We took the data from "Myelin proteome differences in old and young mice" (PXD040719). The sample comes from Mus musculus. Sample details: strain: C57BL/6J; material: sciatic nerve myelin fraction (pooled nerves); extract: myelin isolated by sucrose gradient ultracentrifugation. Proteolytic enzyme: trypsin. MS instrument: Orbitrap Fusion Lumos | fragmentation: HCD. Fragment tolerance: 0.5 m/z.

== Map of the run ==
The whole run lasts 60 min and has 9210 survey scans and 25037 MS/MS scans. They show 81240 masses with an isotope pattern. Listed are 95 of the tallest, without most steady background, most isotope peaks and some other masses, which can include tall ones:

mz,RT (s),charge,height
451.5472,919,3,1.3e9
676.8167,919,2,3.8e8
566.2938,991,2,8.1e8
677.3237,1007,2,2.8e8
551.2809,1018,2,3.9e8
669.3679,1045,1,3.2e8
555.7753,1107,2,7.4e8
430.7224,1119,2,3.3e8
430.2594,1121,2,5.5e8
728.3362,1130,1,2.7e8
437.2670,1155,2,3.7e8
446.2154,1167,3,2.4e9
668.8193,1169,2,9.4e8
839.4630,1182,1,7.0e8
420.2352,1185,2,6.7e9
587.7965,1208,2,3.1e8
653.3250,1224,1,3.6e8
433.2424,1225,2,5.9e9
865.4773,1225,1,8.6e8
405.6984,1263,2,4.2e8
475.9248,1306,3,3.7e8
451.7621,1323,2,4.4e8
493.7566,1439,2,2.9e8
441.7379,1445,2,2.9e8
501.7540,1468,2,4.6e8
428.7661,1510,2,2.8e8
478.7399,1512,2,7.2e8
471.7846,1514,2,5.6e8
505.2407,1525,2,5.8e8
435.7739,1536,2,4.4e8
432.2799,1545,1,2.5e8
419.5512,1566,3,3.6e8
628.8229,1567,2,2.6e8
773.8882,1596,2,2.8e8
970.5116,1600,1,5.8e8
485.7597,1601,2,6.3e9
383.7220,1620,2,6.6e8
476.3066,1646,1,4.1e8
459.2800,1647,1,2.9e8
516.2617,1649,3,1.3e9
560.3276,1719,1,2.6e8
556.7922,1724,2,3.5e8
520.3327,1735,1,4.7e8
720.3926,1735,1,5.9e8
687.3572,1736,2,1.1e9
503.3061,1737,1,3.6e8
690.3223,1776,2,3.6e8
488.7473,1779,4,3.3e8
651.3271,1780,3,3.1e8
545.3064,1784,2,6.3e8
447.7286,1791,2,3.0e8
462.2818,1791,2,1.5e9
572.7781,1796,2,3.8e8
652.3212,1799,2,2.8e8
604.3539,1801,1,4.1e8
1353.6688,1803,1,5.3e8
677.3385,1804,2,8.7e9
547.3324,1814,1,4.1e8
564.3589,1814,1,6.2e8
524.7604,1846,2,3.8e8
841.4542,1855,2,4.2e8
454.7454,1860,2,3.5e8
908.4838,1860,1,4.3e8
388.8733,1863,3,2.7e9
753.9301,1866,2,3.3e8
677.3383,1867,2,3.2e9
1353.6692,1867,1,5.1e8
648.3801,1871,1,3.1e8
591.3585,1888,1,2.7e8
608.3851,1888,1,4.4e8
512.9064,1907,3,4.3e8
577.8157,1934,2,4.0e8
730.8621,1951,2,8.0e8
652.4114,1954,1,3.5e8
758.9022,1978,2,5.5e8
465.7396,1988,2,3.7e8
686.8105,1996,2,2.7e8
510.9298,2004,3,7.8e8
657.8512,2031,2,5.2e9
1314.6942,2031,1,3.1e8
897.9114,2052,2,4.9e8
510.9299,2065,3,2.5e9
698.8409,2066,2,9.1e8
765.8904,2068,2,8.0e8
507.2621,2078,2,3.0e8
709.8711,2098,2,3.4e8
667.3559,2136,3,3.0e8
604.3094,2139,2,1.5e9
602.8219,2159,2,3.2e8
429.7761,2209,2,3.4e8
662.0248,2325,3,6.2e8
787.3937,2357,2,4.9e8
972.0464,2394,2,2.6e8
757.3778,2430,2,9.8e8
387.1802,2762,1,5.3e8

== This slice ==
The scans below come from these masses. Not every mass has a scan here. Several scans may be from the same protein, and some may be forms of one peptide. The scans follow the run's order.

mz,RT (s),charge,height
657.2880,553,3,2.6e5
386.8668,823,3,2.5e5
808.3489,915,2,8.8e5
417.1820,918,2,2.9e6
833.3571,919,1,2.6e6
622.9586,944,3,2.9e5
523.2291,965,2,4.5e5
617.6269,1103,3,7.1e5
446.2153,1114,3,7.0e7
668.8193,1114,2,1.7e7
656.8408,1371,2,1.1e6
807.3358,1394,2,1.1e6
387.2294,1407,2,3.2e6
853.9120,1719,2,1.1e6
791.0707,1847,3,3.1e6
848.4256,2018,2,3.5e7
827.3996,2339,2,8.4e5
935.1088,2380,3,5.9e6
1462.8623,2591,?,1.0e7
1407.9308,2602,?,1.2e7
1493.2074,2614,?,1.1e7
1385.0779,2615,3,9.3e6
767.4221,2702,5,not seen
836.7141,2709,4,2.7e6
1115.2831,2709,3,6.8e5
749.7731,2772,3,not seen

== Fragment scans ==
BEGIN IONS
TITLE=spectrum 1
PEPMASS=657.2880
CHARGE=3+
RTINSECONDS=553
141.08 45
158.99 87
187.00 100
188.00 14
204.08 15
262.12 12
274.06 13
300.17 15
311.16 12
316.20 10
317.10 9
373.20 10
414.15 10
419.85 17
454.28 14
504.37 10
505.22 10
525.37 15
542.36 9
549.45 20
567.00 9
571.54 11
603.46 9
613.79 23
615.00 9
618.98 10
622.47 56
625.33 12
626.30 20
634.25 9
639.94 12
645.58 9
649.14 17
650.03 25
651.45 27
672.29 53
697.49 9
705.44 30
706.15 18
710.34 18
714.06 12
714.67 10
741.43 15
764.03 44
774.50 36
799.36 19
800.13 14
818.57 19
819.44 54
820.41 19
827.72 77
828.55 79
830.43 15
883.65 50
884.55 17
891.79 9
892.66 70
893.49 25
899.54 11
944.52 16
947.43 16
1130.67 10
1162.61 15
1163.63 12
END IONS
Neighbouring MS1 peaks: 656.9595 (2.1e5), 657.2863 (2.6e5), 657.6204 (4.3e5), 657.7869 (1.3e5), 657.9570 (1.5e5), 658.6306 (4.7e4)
Best match: GEEGAVQHSQQGQEN(deam)QDK (tentative, 55%); else GEEGAVQHSQQGQENQ(deam)DK (doubtful, 25%); else GEEGAVQHSQQGQ(deam)ENQDK (doubtful, 10%)
From: AHNAK nucleoprotein 2 (Ahnak2, A0A7N9VR94)
Matched peaks, assuming the first: 158.99 = a2 | 187.00 = b2 | 262.12 = y2 | 316.20 = b3 | 373.20 = b4 or y3-NH3 | 505.22 = y4 | 634.25 = y5 | 651.45 = precursor-H2O 3+ | 714.67 = y12 2+ | 764.03 = y13 2+ | 799.36 = y14 2+ | 819.44 = y7 | 820.41 = y7 M+1 | 827.72 = y15 2+ | 892.66 = y16 2+ | 947.43 = y8 | 1162.61 = y10 | 1163.63 = y10 M+1

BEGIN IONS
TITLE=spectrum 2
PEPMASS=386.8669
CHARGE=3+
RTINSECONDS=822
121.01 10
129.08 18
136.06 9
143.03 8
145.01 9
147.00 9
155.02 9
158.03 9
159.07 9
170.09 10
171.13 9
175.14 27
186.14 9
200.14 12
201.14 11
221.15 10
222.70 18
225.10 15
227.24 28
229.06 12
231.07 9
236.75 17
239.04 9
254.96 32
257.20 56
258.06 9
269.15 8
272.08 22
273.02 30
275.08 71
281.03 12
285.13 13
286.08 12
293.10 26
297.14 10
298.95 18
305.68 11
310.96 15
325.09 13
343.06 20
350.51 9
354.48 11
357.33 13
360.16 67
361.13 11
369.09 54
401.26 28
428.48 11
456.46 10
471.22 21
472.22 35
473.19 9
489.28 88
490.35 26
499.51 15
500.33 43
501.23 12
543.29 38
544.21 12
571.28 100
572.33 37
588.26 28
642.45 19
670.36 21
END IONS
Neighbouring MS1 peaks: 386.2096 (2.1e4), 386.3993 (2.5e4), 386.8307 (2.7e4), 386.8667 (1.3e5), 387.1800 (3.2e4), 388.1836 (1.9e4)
Best match: DREVAVEGQR (confident, 99%)
From: AHNAK nucleoprotein 2 (Ahnak2, A0A7N9VR94)
Matched peaks: 175.14 = y1 | 272.08 = b2 | 285.13 = y2-H2O | 360.16 = y3 | 361.13 = y3 M+1 | 401.26 = b3 | 471.22 = y4-H2O | 472.22 = y4-NH3 or a4 | 489.28 = y4 | 490.35 = y4 M+1 | 500.33 = b4 | 501.23 = b4 M+1 | 571.28 = b5 | 572.33 = b5 M+1 | 588.26 = y5 | 670.36 = b6

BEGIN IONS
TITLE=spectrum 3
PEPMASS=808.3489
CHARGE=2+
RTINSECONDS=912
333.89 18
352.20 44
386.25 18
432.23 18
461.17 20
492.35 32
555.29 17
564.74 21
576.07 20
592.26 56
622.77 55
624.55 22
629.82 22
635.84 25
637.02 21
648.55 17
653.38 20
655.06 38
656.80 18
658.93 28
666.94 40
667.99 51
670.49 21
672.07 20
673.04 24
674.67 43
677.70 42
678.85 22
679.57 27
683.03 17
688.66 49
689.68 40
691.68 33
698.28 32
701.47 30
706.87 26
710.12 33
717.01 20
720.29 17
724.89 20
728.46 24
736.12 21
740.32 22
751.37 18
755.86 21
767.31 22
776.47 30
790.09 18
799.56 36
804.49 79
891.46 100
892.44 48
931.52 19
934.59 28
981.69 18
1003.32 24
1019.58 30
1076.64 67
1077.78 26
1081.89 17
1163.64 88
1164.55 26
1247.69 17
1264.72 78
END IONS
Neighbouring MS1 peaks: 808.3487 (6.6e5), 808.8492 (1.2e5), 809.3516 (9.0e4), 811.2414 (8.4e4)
Best match: FGM(ox)TSGQSPDTSEQK (confident, 99%)
From: AHNAK nucleoprotein 2 (Ahnak2, A0A7N9VR94)
Matched peaks: 352.20 = b3 | 592.26 = y5 | 799.56 = precursor-H2O 2+ | 804.49 = y7 | 891.46 = y8 | 892.44 = y8 M+1 | 1019.58 = y9 | 1076.64 = y10 | 1077.78 = y10 M+1 | 1163.64 = y11 | 1164.55 = y11 M+1 | 1264.72 = y12

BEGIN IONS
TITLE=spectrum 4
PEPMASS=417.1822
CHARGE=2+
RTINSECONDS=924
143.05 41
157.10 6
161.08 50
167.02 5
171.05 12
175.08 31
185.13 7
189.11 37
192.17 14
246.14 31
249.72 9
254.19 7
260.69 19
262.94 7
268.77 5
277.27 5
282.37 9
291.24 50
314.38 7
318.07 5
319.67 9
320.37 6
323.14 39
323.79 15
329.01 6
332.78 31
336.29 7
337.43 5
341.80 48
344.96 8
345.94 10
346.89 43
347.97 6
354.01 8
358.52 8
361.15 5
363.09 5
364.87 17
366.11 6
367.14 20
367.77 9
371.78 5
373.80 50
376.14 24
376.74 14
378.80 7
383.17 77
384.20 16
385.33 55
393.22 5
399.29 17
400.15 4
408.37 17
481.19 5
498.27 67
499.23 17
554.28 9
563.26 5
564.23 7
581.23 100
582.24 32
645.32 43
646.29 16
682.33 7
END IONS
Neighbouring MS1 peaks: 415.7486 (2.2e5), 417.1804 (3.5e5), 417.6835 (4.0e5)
Best match: STM(ox)DHAR (confident, 99%)
From: Isoform 4 of Myelin basic protein (Mbp, P04370-4) (or a close relative)
Matched peaks: 157.10 = y1-H2O | 161.08 = a2 | 171.05 = b2-H2O | 175.08 = y1 | 189.11 = b2 | 246.14 = y2 | 249.72 = y4 2+ | 318.07 = b3-H2O | 323.14 = y5 2+ | 373.80 = y6 2+ | 383.17 = y3 | 384.20 = y3 M+1 | 408.37 = precursor-H2O 2+ | 481.19 = y4-NH3 | 498.27 = y4 | 499.23 = y4 M+1 | 645.32 = y5 | 646.29 = y5 M+1

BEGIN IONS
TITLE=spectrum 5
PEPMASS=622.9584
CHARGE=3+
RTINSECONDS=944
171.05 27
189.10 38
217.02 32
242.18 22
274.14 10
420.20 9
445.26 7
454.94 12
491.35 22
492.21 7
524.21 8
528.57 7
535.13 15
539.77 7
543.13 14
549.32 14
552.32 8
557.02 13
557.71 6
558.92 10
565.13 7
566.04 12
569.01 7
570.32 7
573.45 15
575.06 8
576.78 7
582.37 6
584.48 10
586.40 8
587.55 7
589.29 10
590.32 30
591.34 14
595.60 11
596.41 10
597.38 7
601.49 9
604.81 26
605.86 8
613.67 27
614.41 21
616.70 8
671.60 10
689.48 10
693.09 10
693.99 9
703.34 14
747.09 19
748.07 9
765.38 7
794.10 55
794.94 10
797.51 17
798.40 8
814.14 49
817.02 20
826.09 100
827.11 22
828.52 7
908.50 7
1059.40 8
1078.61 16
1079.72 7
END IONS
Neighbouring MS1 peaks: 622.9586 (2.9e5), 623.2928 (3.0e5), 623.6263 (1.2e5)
Best match: SEGTSARPGSEAM(ox)VASSAR (confident, 99%)
From: AHNAK nucleoprotein 2 (Ahnak2, A0A7N9VR94)
Matched peaks: 189.10 = a2 | 217.02 = b2 | 274.14 = b3 | 420.20 = y4 | 491.35 = y5 | 492.21 = y5 M+1 | 566.04 = b12 2+ | 590.32 = y6 | 591.34 = y6 M+1 | 703.34 = y14 2+ | 747.09 = y15 2+ | 797.51 = y16 2+ | 817.02 = y17-H2O 2+ | 826.09 = y17 2+ | 1059.40 = b11

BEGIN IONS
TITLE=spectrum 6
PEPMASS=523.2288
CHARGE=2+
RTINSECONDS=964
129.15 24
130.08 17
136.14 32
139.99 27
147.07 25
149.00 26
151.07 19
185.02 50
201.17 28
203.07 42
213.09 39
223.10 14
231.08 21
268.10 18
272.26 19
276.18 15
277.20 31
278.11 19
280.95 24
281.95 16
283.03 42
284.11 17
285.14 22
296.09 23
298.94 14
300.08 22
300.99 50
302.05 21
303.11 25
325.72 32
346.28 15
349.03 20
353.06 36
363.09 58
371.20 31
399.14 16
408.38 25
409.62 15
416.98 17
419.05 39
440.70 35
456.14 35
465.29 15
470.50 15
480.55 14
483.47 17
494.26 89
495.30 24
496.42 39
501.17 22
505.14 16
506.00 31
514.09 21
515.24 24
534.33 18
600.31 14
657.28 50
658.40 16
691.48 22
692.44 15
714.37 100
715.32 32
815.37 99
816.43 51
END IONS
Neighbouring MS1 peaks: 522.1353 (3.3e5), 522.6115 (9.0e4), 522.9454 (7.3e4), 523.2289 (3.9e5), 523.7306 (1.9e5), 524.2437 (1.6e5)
Best match: ETTGYMSEK (confident, 99%)
From: AHNAK nucleoprotein 2 (Ahnak2, A0A7N9VR94)
Matched peaks: 129.15 = y1-H2O | 136.14 = imm. Y | 147.07 = y1 | 203.07 = a2 | 213.09 = b2-H2O | 231.08 = b2 | 276.18 = y2 | 363.09 = y3 | 371.20 = b4-H2O | 408.38 = y7 2+ | 494.26 = y4 | 495.30 = y4 M+1 | 514.09 = precursor-H2O 2+ | 657.28 = y5 | 658.40 = y5 M+1 | 714.37 = y6 | 715.32 = y6 M+1 | 815.37 = y7 | 816.43 = y7 M+1

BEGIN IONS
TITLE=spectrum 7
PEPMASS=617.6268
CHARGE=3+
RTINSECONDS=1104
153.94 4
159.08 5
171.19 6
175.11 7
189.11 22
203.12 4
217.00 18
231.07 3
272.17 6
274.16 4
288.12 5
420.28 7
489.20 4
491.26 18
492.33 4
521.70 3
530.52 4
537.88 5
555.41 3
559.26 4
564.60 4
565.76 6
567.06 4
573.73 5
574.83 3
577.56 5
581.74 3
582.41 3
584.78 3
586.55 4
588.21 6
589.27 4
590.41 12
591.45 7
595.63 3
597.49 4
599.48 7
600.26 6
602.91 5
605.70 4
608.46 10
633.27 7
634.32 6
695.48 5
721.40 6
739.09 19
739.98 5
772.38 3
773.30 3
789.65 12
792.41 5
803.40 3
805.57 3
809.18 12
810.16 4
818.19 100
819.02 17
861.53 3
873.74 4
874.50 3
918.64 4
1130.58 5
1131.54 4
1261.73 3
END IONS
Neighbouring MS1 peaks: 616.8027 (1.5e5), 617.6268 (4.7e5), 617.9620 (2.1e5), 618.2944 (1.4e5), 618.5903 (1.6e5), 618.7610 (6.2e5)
Compared with scan 5, this peptide measures about 15.99 Da lighter. Recurring here: scan 5's b2, b3, b12 2+, y4, y5 and y6. Moved by the same mass, divided by the ion's charge: that scan's y14 2+ to 695.48, y15 2+ to 739.09, y16 2+ to 789.65, y17 2+ to 818.19.
Best match: SEGTSARPGSEAMVASSAR (confident, 99%)
From: AHNAK nucleoprotein 2 (Ahnak2, A0A7N9VR94)
Matched peaks: 175.11 = y1 | 189.11 = a2 | 217.00 = b2 | 274.16 = b3 | 420.28 = y4 | 491.26 = y5 | 492.33 = y5 M+1 | 565.76 = b12 2+ | 581.74 = y12 2+ | 590.41 = y6 | 695.48 = y14 2+ | 721.40 = y7 | 739.09 = y15 2+ | 789.65 = y16 2+ | 792.41 = y8 | 803.40 = b17 2+ | 809.18 = y17-H2O 2+ | 818.19 = y17 2+ | 1130.58 = b12 | 1131.54 = b12 M+1

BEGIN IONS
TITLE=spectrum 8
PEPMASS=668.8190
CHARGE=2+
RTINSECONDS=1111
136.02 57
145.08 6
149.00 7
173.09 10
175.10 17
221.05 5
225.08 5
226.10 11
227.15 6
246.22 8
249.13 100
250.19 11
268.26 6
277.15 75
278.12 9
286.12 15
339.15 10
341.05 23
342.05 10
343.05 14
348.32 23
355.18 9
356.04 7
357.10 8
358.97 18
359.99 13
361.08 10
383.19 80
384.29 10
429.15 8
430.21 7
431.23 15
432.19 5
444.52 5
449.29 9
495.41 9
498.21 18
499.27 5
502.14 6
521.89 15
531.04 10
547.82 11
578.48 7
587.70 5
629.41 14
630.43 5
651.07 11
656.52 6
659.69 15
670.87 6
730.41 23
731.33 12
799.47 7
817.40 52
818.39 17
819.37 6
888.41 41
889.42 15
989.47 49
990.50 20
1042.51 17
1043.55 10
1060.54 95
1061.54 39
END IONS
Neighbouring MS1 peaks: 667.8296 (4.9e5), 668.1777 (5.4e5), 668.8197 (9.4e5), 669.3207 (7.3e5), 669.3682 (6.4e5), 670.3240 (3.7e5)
Relative to scan 4, this peptide measures about 503.27 Da heavier. Shared peaks include scan 4's y1, y2, y3 and y4.
Best match: YLATASTMDHAR (confident, 99%)
From: Isoform 4 of Myelin basic protein (Mbp, P04370-4) (or a close relative)
Matched peaks: 175.10 = y1 | 246.22 = y2 | 249.13 = a2 | 277.15 = b2 | 348.32 = b3 | 383.19 = y3 | 384.29 = y3 M+1 | 431.23 = b4-H2O | 449.29 = b4 | 495.41 = y9 2+ | 498.21 = y4 | 499.27 = y4 M+1 | 502.14 = b5-H2O | 521.89 = y10-H2O 2+ | 531.04 = y10 2+ | 578.48 = y11-H2O 2+ | 629.41 = y5 | 630.43 = y5 M+1 | 659.69 = precursor-H2O 2+ | 730.41 = y6 | 731.33 = y6 M+1 | 799.47 = y7-H2O | 817.40 = y7 | 818.39 = y7 M+1 | 888.41 = y8 | 889.42 = y8 M+1 | 989.47 = y9 | 990.50 = y9 M+1 | 1042.51 = y10-H2O | 1043.55 = y10-H2O M+1 | 1060.54 = y10 | 1061.54 = y10 M+1

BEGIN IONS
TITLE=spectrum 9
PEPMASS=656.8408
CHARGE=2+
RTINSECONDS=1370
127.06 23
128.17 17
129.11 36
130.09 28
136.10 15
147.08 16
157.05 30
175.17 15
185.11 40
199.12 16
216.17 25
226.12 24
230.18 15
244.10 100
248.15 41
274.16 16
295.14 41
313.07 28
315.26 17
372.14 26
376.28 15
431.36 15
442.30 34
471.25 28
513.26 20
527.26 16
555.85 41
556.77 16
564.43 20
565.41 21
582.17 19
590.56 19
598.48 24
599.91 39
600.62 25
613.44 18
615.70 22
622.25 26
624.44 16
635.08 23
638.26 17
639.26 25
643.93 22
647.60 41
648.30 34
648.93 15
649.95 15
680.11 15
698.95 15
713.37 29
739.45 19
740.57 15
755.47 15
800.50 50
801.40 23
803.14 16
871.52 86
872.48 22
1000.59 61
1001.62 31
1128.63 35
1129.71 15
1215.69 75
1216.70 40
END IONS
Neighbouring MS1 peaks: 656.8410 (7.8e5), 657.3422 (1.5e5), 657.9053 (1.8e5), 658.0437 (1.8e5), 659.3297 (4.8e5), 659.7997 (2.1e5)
Best match: PSQEASLEVGAPK (confident, 99%)
From: AHNAK nucleoprotein 2 (Ahnak2, A0A7N9VR94)
Matched peaks: 129.11 = y1-H2O | 147.08 = y1 | 157.05 = a2 | 185.11 = b2 | 226.12 = y2-H2O | 244.10 = y2 | 295.14 = b3-H2O | 313.07 = b3 | 315.26 = y3 | 372.14 = y4 | 442.30 = b4 | 471.25 = y5 | 513.26 = b5 | 582.17 = b6-H2O | 647.60 = precursor-H2O 2+ | 713.37 = b7 or y7 | 800.50 = y8 | 801.40 = y8 M+1 | 871.52 = y9 | 872.48 = y9 M+1 | 1000.59 = y10 | 1001.62 = y10 M+1 | 1128.63 = y11 | 1129.71 = y11 M+1 | 1215.69 = y12 | 1216.70 = y12 M+1

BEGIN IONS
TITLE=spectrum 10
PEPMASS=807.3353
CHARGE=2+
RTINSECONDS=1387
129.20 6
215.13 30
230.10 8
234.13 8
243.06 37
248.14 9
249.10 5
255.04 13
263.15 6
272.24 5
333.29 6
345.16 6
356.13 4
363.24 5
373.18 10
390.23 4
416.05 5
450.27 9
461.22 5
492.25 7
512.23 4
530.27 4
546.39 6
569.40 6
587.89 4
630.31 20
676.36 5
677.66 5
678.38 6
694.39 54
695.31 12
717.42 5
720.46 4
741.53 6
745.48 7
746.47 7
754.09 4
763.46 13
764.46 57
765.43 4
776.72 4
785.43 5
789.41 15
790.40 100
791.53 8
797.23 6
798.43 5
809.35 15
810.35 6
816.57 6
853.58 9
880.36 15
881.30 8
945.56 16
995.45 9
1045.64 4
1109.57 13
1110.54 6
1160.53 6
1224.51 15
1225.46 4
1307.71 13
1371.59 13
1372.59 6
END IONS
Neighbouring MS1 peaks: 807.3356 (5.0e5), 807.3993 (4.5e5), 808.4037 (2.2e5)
Best match: IEFDNDADPM(ox)SESK (confident, 99%)
From: Integrin alpha-6 (Itga6, Q61739)
Matched peaks: 129.20 = y1-H2O | 215.13 = a2 | 234.13 = y2 | 243.06 = b2 | 345.16 = y3-H2O | 363.24 = y3 | 373.18 = b3-NH3 | 390.23 = b3 | 450.27 = y4 | 676.36 = y6-H2O | 694.39 = y6 | 695.31 = y6 M+1 | 717.42 = b6-NH3 | 809.35 = y7 | 810.35 = y7 M+1 | 880.36 = y8 | 881.30 = y8 M+1 | 995.45 = y9 | 1109.57 = y10 | 1110.54 = y10 M+1 | 1224.51 = y11 | 1225.46 = y11 M+1 | 1371.59 = y12 | 1372.59 = y12 M+1

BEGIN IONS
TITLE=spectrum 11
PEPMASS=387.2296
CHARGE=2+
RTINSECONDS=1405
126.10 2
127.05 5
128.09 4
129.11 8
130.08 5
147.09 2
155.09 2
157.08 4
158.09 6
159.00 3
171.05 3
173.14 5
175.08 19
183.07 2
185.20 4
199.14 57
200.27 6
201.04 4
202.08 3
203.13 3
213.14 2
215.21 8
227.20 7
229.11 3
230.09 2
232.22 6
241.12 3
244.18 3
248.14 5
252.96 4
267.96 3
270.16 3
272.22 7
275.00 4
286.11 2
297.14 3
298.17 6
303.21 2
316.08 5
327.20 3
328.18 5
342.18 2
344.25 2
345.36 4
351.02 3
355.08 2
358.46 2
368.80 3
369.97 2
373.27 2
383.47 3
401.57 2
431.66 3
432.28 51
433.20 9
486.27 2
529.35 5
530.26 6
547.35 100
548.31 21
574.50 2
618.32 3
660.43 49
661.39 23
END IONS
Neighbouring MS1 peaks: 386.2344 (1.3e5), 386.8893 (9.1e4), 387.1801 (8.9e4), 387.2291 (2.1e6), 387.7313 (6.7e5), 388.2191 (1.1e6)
Best match: ILDSIGR (confident, 99%)
From: Isoform 4 of Myelin basic protein (Mbp, P04370-4) (or a close relative)
Matched peaks: 158.09 = y1-NH3 | 175.08 = y1 | 199.14 = a2 | 215.21 = y2-NH3 | 227.20 = b2 | 232.22 = y2 | 328.18 = y3-NH3 | 342.18 = b3 | 432.28 = y4 | 433.20 = y4 M+1 | 529.35 = y5-H2O | 530.26 = y5-NH3 | 547.35 = y5 | 548.31 = y5 M+1 | 660.43 = y6 | 661.39 = y6 M+1

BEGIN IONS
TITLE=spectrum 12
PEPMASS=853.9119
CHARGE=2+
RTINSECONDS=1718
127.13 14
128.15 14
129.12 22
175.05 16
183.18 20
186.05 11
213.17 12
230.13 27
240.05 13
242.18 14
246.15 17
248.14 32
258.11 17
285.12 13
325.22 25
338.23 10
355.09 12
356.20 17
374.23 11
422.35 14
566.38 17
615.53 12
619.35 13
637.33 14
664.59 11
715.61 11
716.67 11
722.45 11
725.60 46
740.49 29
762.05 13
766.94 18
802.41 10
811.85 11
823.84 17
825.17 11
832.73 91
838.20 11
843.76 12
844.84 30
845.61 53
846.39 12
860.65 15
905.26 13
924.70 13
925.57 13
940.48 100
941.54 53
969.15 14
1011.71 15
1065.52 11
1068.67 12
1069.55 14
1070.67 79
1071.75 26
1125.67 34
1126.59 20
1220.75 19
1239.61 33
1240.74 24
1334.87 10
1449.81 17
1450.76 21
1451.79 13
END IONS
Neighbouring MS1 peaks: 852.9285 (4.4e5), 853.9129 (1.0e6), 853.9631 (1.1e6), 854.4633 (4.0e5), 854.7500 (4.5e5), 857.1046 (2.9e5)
Best match: QEPLNGGAPCPPLEER (confident, 99%)
From: Somatomedin-B and thrombospondin type-1 domain-containing protein (Sbspon, Q3UPR9)
Matched peaks: 175.05 = y1 | 230.13 = a2 | 240.05 = b2-H2O | 258.11 = b2 | 338.23 = b3-NH3 | 355.09 = b3 | 722.45 = y6-H2O | 725.60 = y14 2+ | 740.49 = y6 | 844.84 = precursor-H2O 2+ | 940.48 = y8 | 941.54 = y8 M+1 | 1011.71 = y9 | 1068.67 = y10 | 1125.67 = y11 | 1126.59 = y11 M+1 | 1239.61 = y12 | 1240.74 = y12 M+1 | 1449.81 = y14

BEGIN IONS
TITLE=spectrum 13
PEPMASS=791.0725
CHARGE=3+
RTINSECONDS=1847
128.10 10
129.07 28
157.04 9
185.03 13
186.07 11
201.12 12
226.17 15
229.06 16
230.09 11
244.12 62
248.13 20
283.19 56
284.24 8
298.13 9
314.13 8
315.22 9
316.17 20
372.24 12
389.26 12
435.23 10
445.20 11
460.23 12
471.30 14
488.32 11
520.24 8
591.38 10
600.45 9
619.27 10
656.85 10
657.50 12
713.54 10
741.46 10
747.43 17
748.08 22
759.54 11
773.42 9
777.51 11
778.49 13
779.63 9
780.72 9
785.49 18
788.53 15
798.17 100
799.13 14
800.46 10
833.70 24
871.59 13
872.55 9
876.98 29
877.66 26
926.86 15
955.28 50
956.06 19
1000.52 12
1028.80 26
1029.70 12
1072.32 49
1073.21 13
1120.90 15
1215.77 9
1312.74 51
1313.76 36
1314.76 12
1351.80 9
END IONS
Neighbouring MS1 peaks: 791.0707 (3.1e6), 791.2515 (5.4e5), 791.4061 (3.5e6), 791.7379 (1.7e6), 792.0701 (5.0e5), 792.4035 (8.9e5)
Relative to scan 9, the neutral mass is about 1058.53 Da heavier. Recurring here: that scan's y2, y3, y4, y5, y8, y9, y10 and y12.
Best match: MPSFGVSAPGKPSQEASLEVGAPK (confident, 99%)
From: AHNAK nucleoprotein 2 (Ahnak2, A0A7N9VR94)
Matched peaks: 129.07 = y1-H2O | 201.12 = a2 | 226.17 = y2-H2O | 229.06 = b2 | 244.12 = y2 | 298.13 = b3-H2O or y3-NH3 | 315.22 = y3 | 316.17 = b3 | 372.24 = y4 | 435.23 = a4 | 445.20 = b4-H2O | 471.30 = y5 | 520.24 = b5 | 600.45 = y6 | 619.27 = b6 | 656.85 = y13 2+ | 713.54 = y7 | 747.43 = y23 3+ | 777.51 = b16-H2O 2+ or b8 | 798.17 = y16 2+ | 800.46 = y8 | 833.70 = y17 2+ | 871.59 = y9 | 872.55 = y9 M+1 | 876.98 = y18 2+ | 955.28 = y20 2+ | 1000.52 = y10 | 1028.80 = y21 2+ or b21 2+ | 1072.32 = y22 2+ | 1120.90 = y23 2+ | 1215.77 = y12 | 1312.74 = y13 | 1313.76 = y13 M+1

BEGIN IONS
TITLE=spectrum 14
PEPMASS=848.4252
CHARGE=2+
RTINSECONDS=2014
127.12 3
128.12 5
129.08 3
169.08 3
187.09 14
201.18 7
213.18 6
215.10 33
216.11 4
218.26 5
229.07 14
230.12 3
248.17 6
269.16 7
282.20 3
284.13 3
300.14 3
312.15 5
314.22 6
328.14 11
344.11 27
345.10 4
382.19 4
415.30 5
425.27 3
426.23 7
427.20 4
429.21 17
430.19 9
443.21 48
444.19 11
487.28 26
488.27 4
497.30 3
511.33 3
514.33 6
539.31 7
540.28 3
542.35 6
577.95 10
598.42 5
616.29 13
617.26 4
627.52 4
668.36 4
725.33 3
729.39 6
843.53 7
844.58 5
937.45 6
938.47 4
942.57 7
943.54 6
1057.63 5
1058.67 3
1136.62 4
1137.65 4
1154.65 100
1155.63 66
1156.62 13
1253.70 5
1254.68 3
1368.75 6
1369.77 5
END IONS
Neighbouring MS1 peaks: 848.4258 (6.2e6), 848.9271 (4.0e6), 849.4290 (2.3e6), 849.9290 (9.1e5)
Best match: VDIDVPDVNIEGPDAK (fairly confident, 90%)
From: AHNAK nucleoprotein (Ahnak, E9Q616)
Matched peaks: 187.09 = a2 | 201.18 = y2-NH3 | 215.10 = b2 | 218.26 = y2 | 300.14 = a3 | 328.14 = b3 | 415.30 = a4 | 425.27 = b4-H2O | 426.23 = b4-NH3 | 430.19 = y4 | 443.21 = b4 | 444.19 = b4 M+1 | 487.28 = y5 | 488.27 = y5 M+1 | 514.33 = a5 | 542.35 = b5 | 577.95 = y11 2+ | 616.29 = y6 | 617.26 = y6 M+1 | 627.52 = y12 2+ | 729.39 = y7 | 843.53 = y8 | 844.58 = y8 M+1 | 942.57 = y9 | 943.54 = y9 M+1 | 1057.63 = y10 | 1058.67 = y10 M+1 | 1136.62 = y11-H2O | 1154.65 = y11 | 1155.63 = y11 M+1 | 1253.70 = y12 | 1254.68 = y12 M+1 | 1368.75 = y13 | 1369.77 = y13 M+1

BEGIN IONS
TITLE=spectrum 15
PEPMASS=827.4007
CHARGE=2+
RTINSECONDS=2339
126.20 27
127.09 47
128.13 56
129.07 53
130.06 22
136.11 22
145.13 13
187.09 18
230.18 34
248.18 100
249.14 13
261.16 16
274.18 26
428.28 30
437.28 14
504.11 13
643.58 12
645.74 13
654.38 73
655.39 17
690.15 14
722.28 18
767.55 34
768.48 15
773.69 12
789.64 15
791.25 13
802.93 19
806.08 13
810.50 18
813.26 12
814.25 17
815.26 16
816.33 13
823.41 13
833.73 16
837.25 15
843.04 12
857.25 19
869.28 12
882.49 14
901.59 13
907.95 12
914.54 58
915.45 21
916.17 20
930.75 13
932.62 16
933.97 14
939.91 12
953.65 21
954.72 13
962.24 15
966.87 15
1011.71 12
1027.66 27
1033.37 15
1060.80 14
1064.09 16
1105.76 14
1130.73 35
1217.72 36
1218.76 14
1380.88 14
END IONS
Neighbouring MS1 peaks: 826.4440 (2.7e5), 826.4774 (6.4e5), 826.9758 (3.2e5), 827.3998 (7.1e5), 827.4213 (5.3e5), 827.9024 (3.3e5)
Best match: SGEYSCIFLPEPVGR (confident, 99%)
From: Basigin (Bsg, P18572)
Matched peaks: 127.09 = b2-H2O | 136.11 = imm. Y | 145.13 = b2 | 274.18 = b3 | 428.28 = y4 | 437.28 = b4 | 654.38 = y6 | 655.39 = y6 M+1 | 722.28 = b7-H2O | 767.55 = y7 | 768.48 = y7 M+1 | 914.54 = y8 | 915.45 = y8 M+1 | 1027.66 = y9 | 1130.73 = y10 | 1217.72 = y11 | 1218.76 = y11 M+1 | 1380.88 = y12

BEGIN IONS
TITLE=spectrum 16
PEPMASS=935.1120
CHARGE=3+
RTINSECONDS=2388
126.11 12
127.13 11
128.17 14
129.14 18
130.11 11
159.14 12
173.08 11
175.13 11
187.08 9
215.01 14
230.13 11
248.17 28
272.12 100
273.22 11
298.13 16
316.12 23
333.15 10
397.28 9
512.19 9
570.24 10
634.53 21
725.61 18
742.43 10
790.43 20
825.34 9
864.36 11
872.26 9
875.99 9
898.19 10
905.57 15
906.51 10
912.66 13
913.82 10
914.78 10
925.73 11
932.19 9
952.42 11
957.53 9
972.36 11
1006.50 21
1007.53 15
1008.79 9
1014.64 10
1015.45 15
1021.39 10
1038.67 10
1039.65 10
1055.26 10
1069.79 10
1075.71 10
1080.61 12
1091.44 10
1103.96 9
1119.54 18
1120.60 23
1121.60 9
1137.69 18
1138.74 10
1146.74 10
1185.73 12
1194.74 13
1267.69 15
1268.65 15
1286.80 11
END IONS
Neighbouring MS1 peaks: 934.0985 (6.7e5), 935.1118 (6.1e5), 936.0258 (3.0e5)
Best match: NPVVHEFESVELSCIITDSQTSDPR selected as M+1 (fairly confident, 90%)
From: Junctional adhesion molecule C (Jam3, Q9D8B7)
Matched peaks: 175.13 = y1 | 272.12 = y2 | 634.53 = b11 2+ | 790.43 = y7 | 905.57 = y8 | 906.51 = y8 M+1 | 952.42 = b8 | 1006.50 = y9 | 1007.53 = y9 M+1 | 1039.65 = b9 | 1119.54 = y10 | 1120.60 = b10-H2O | 1267.69 = b11

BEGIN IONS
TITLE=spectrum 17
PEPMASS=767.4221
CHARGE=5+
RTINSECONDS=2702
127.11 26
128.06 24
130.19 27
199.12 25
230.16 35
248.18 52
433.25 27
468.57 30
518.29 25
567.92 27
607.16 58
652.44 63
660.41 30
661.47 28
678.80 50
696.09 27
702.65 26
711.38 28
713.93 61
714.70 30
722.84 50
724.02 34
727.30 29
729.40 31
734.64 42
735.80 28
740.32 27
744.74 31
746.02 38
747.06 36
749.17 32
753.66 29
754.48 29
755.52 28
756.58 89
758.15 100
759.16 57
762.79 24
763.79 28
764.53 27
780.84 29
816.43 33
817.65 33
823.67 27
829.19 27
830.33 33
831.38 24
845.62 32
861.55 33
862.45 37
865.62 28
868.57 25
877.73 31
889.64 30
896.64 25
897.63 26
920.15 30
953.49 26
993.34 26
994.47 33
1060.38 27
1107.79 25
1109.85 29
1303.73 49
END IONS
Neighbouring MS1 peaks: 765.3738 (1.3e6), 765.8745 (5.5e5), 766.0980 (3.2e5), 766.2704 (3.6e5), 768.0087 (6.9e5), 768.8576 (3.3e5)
Best match: HYHENIAAVVFAYVVTLIYVVHAVFSLIRWKSS selected as M+1 (tentative, 40%)
From: Myelin and lymphocyte protein (Mal, O09198), if the peptide is right
Matched peaks: 433.25 = b7 2+ | 468.57 = b8 2+ | 518.29 = b9 2+ | 567.92 = b10 2+ | 740.32 = y19 3+ | 763.79 = precursor-H2O 5+ | 889.64 = y7 | 896.64 = y15 2+ | 953.49 = y16 2+ | 1060.38 = y18 2+ | 1109.85 = y19 2+

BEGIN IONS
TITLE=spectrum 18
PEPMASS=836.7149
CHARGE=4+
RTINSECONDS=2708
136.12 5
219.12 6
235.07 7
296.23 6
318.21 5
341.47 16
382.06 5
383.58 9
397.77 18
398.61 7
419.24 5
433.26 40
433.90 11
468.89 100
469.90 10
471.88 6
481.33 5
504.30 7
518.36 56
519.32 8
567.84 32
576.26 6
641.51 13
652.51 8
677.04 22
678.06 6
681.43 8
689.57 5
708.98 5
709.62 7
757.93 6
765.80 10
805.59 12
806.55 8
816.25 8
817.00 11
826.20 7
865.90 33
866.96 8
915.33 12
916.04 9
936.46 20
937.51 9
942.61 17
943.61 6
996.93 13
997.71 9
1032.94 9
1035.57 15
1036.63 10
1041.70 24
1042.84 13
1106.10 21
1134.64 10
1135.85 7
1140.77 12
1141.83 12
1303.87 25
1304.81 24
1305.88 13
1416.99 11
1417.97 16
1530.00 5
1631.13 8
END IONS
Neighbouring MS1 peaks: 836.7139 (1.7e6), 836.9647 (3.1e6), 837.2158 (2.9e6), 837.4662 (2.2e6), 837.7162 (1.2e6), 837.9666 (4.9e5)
Best match: HYHENIAAVVFAYVVTLIYVVHAVFSLIR (confident, 99%)
From: Myelin and lymphocyte protein (Mal, O09198)
Matched peaks: 136.12 = imm. Y | 318.21 = y5 2+ | 341.47 = b5 2+ | 397.77 = b6 2+ | 433.26 = b7 2+ | 468.89 = b8 2+ | 471.88 = y8 2+ | 518.36 = b9 2+ | 567.84 = b10 2+ | 641.51 = b11 2+ | 652.51 = y11 2+ | 677.04 = b12 2+ | 681.43 = b5 | 708.98 = y12 2+ | 765.80 = y13 2+ | 805.59 = y7 | 806.55 = y7 M+1 | 816.25 = y14 2+ | 865.90 = y15 2+ | 915.33 = y16 2+ | 936.46 = b8 | 937.51 = b8 M+1 | 942.61 = y8 | 943.61 = y8 M+1 | 996.93 = y17 2+ | 1035.57 = b9 | 1036.63 = b9 M+1 | 1041.70 = y9 | 1042.84 = y9 M+1 | 1106.10 = y19 2+ | 1134.64 = b10 | 1140.77 = y10 | 1303.87 = y11 | 1304.81 = y11 M+1 | 1416.99 = y12 | 1530.00 = y13 | 1631.13 = y14

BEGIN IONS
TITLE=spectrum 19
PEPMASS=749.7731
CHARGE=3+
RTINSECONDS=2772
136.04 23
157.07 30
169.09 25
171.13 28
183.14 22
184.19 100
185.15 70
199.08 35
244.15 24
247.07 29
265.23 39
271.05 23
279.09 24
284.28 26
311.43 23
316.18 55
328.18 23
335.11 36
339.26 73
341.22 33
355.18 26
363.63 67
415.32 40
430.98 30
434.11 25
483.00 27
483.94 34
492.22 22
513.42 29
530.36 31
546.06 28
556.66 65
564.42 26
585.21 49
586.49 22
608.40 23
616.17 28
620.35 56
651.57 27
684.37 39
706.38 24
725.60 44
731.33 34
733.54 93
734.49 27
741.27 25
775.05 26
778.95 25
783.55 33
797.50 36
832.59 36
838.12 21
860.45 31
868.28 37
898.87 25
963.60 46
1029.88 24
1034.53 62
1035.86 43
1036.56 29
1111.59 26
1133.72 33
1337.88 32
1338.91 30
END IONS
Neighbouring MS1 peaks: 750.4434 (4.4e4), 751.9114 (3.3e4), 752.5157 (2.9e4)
Best match: ALMVVAVLLGFVAMVLSVVGMK (confident, 99%)
From: Claudin-19 (Cldn19, Q9ET38)
Matched peaks: 157.07 = a2 | 316.18 = b3 | 335.11 = y3 | 415.32 = b4 | 434.11 = y4 | 585.21 = b6 | 620.35 = y6 | 684.37 = b7 | 733.54 = y7 | 734.49 = y7 M+1 | 797.50 = b8 | 832.59 = y8 | 963.60 = y9 | 1034.53 = y10 | 1133.72 = y11 | 1337.88 = y13 | 1338.91 = y13 M+1

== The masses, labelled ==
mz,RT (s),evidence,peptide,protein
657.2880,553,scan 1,GEEGAVQHSQQGQEN(deam)QDK (site uncertain),Ahnak2
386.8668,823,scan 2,DREVAVEGQR,Ahnak2
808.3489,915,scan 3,FGM(ox)TSGQSPDTSEQK,Ahnak2
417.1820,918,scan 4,STM(ox)DHAR,Mbp (or a close relative)
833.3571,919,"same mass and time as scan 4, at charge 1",STM(ox)DHAR,Mbp (or a close relative)
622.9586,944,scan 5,SEGTSARPGSEAM(ox)VASSAR,Ahnak2
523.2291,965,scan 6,ETTGYMSEK,Ahnak2
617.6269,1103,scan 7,SEGTSARPGSEAMVASSAR,Ahnak2
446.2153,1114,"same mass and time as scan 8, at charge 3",YLATASTMDHAR,Mbp (or a close relative)
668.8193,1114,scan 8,YLATASTMDHAR,Mbp (or a close relative)
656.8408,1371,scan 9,PSQEASLEVGAPK,Ahnak2
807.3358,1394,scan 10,IEFDNDADPM(ox)SESK,Itga6
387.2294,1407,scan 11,ILDSIGR,Mbp (or a close relative)
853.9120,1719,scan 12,QEPLNGGAPCPPLEER,Sbspon
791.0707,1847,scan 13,MPSFGVSAPGKPSQEASLEVGAPK,Ahnak2
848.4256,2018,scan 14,VDIDVPDVNIEGPDAK,Ahnak
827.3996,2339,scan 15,SGEYSCIFLPEPVGR,Bsg
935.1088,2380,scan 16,NPVVHEFESVELSCIITDSQTSDPR selected as M+1,Jam3
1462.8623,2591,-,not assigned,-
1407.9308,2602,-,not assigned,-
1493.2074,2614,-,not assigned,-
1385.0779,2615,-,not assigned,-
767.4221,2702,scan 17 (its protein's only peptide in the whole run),HYHENIAAVVFAYVVTLIYVVHAVFSLIRWKSS selected as M+1 (only a guess),"Mal, if the peptide is right (rests on one peptide)"
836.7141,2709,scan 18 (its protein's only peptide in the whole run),HYHENIAAVVFAYVVTLIYVVHAVFSLIR,Mal (rests on one peptide)
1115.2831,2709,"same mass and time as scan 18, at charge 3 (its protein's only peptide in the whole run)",HYHENIAAVVFAYVVTLIYVVHAVFSLIR,Mal (rests on one peptide)
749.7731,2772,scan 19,ALMVVAVLLGFVAMVLSVVGMK,Cldn19

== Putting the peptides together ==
- Scans 1, 2, 3, 5, 6, 7, 9 and 13: 7 peptides of AHNAK nucleoprotein 2 (Ahnak2, A0A7N9VR94). These scans cover residues 195-212, 319-333, 359-368, 373-381, 1711-1734 and 3460-3478 of its 3501 residues.
- Scans 4, 8 and 11: 3 peptides of Isoform 4 of Myelin basic protein (Mbp, P04370-4). These scans cover residues 13-24 and 36-42 of its 195 residues. Each could also come from a close relative.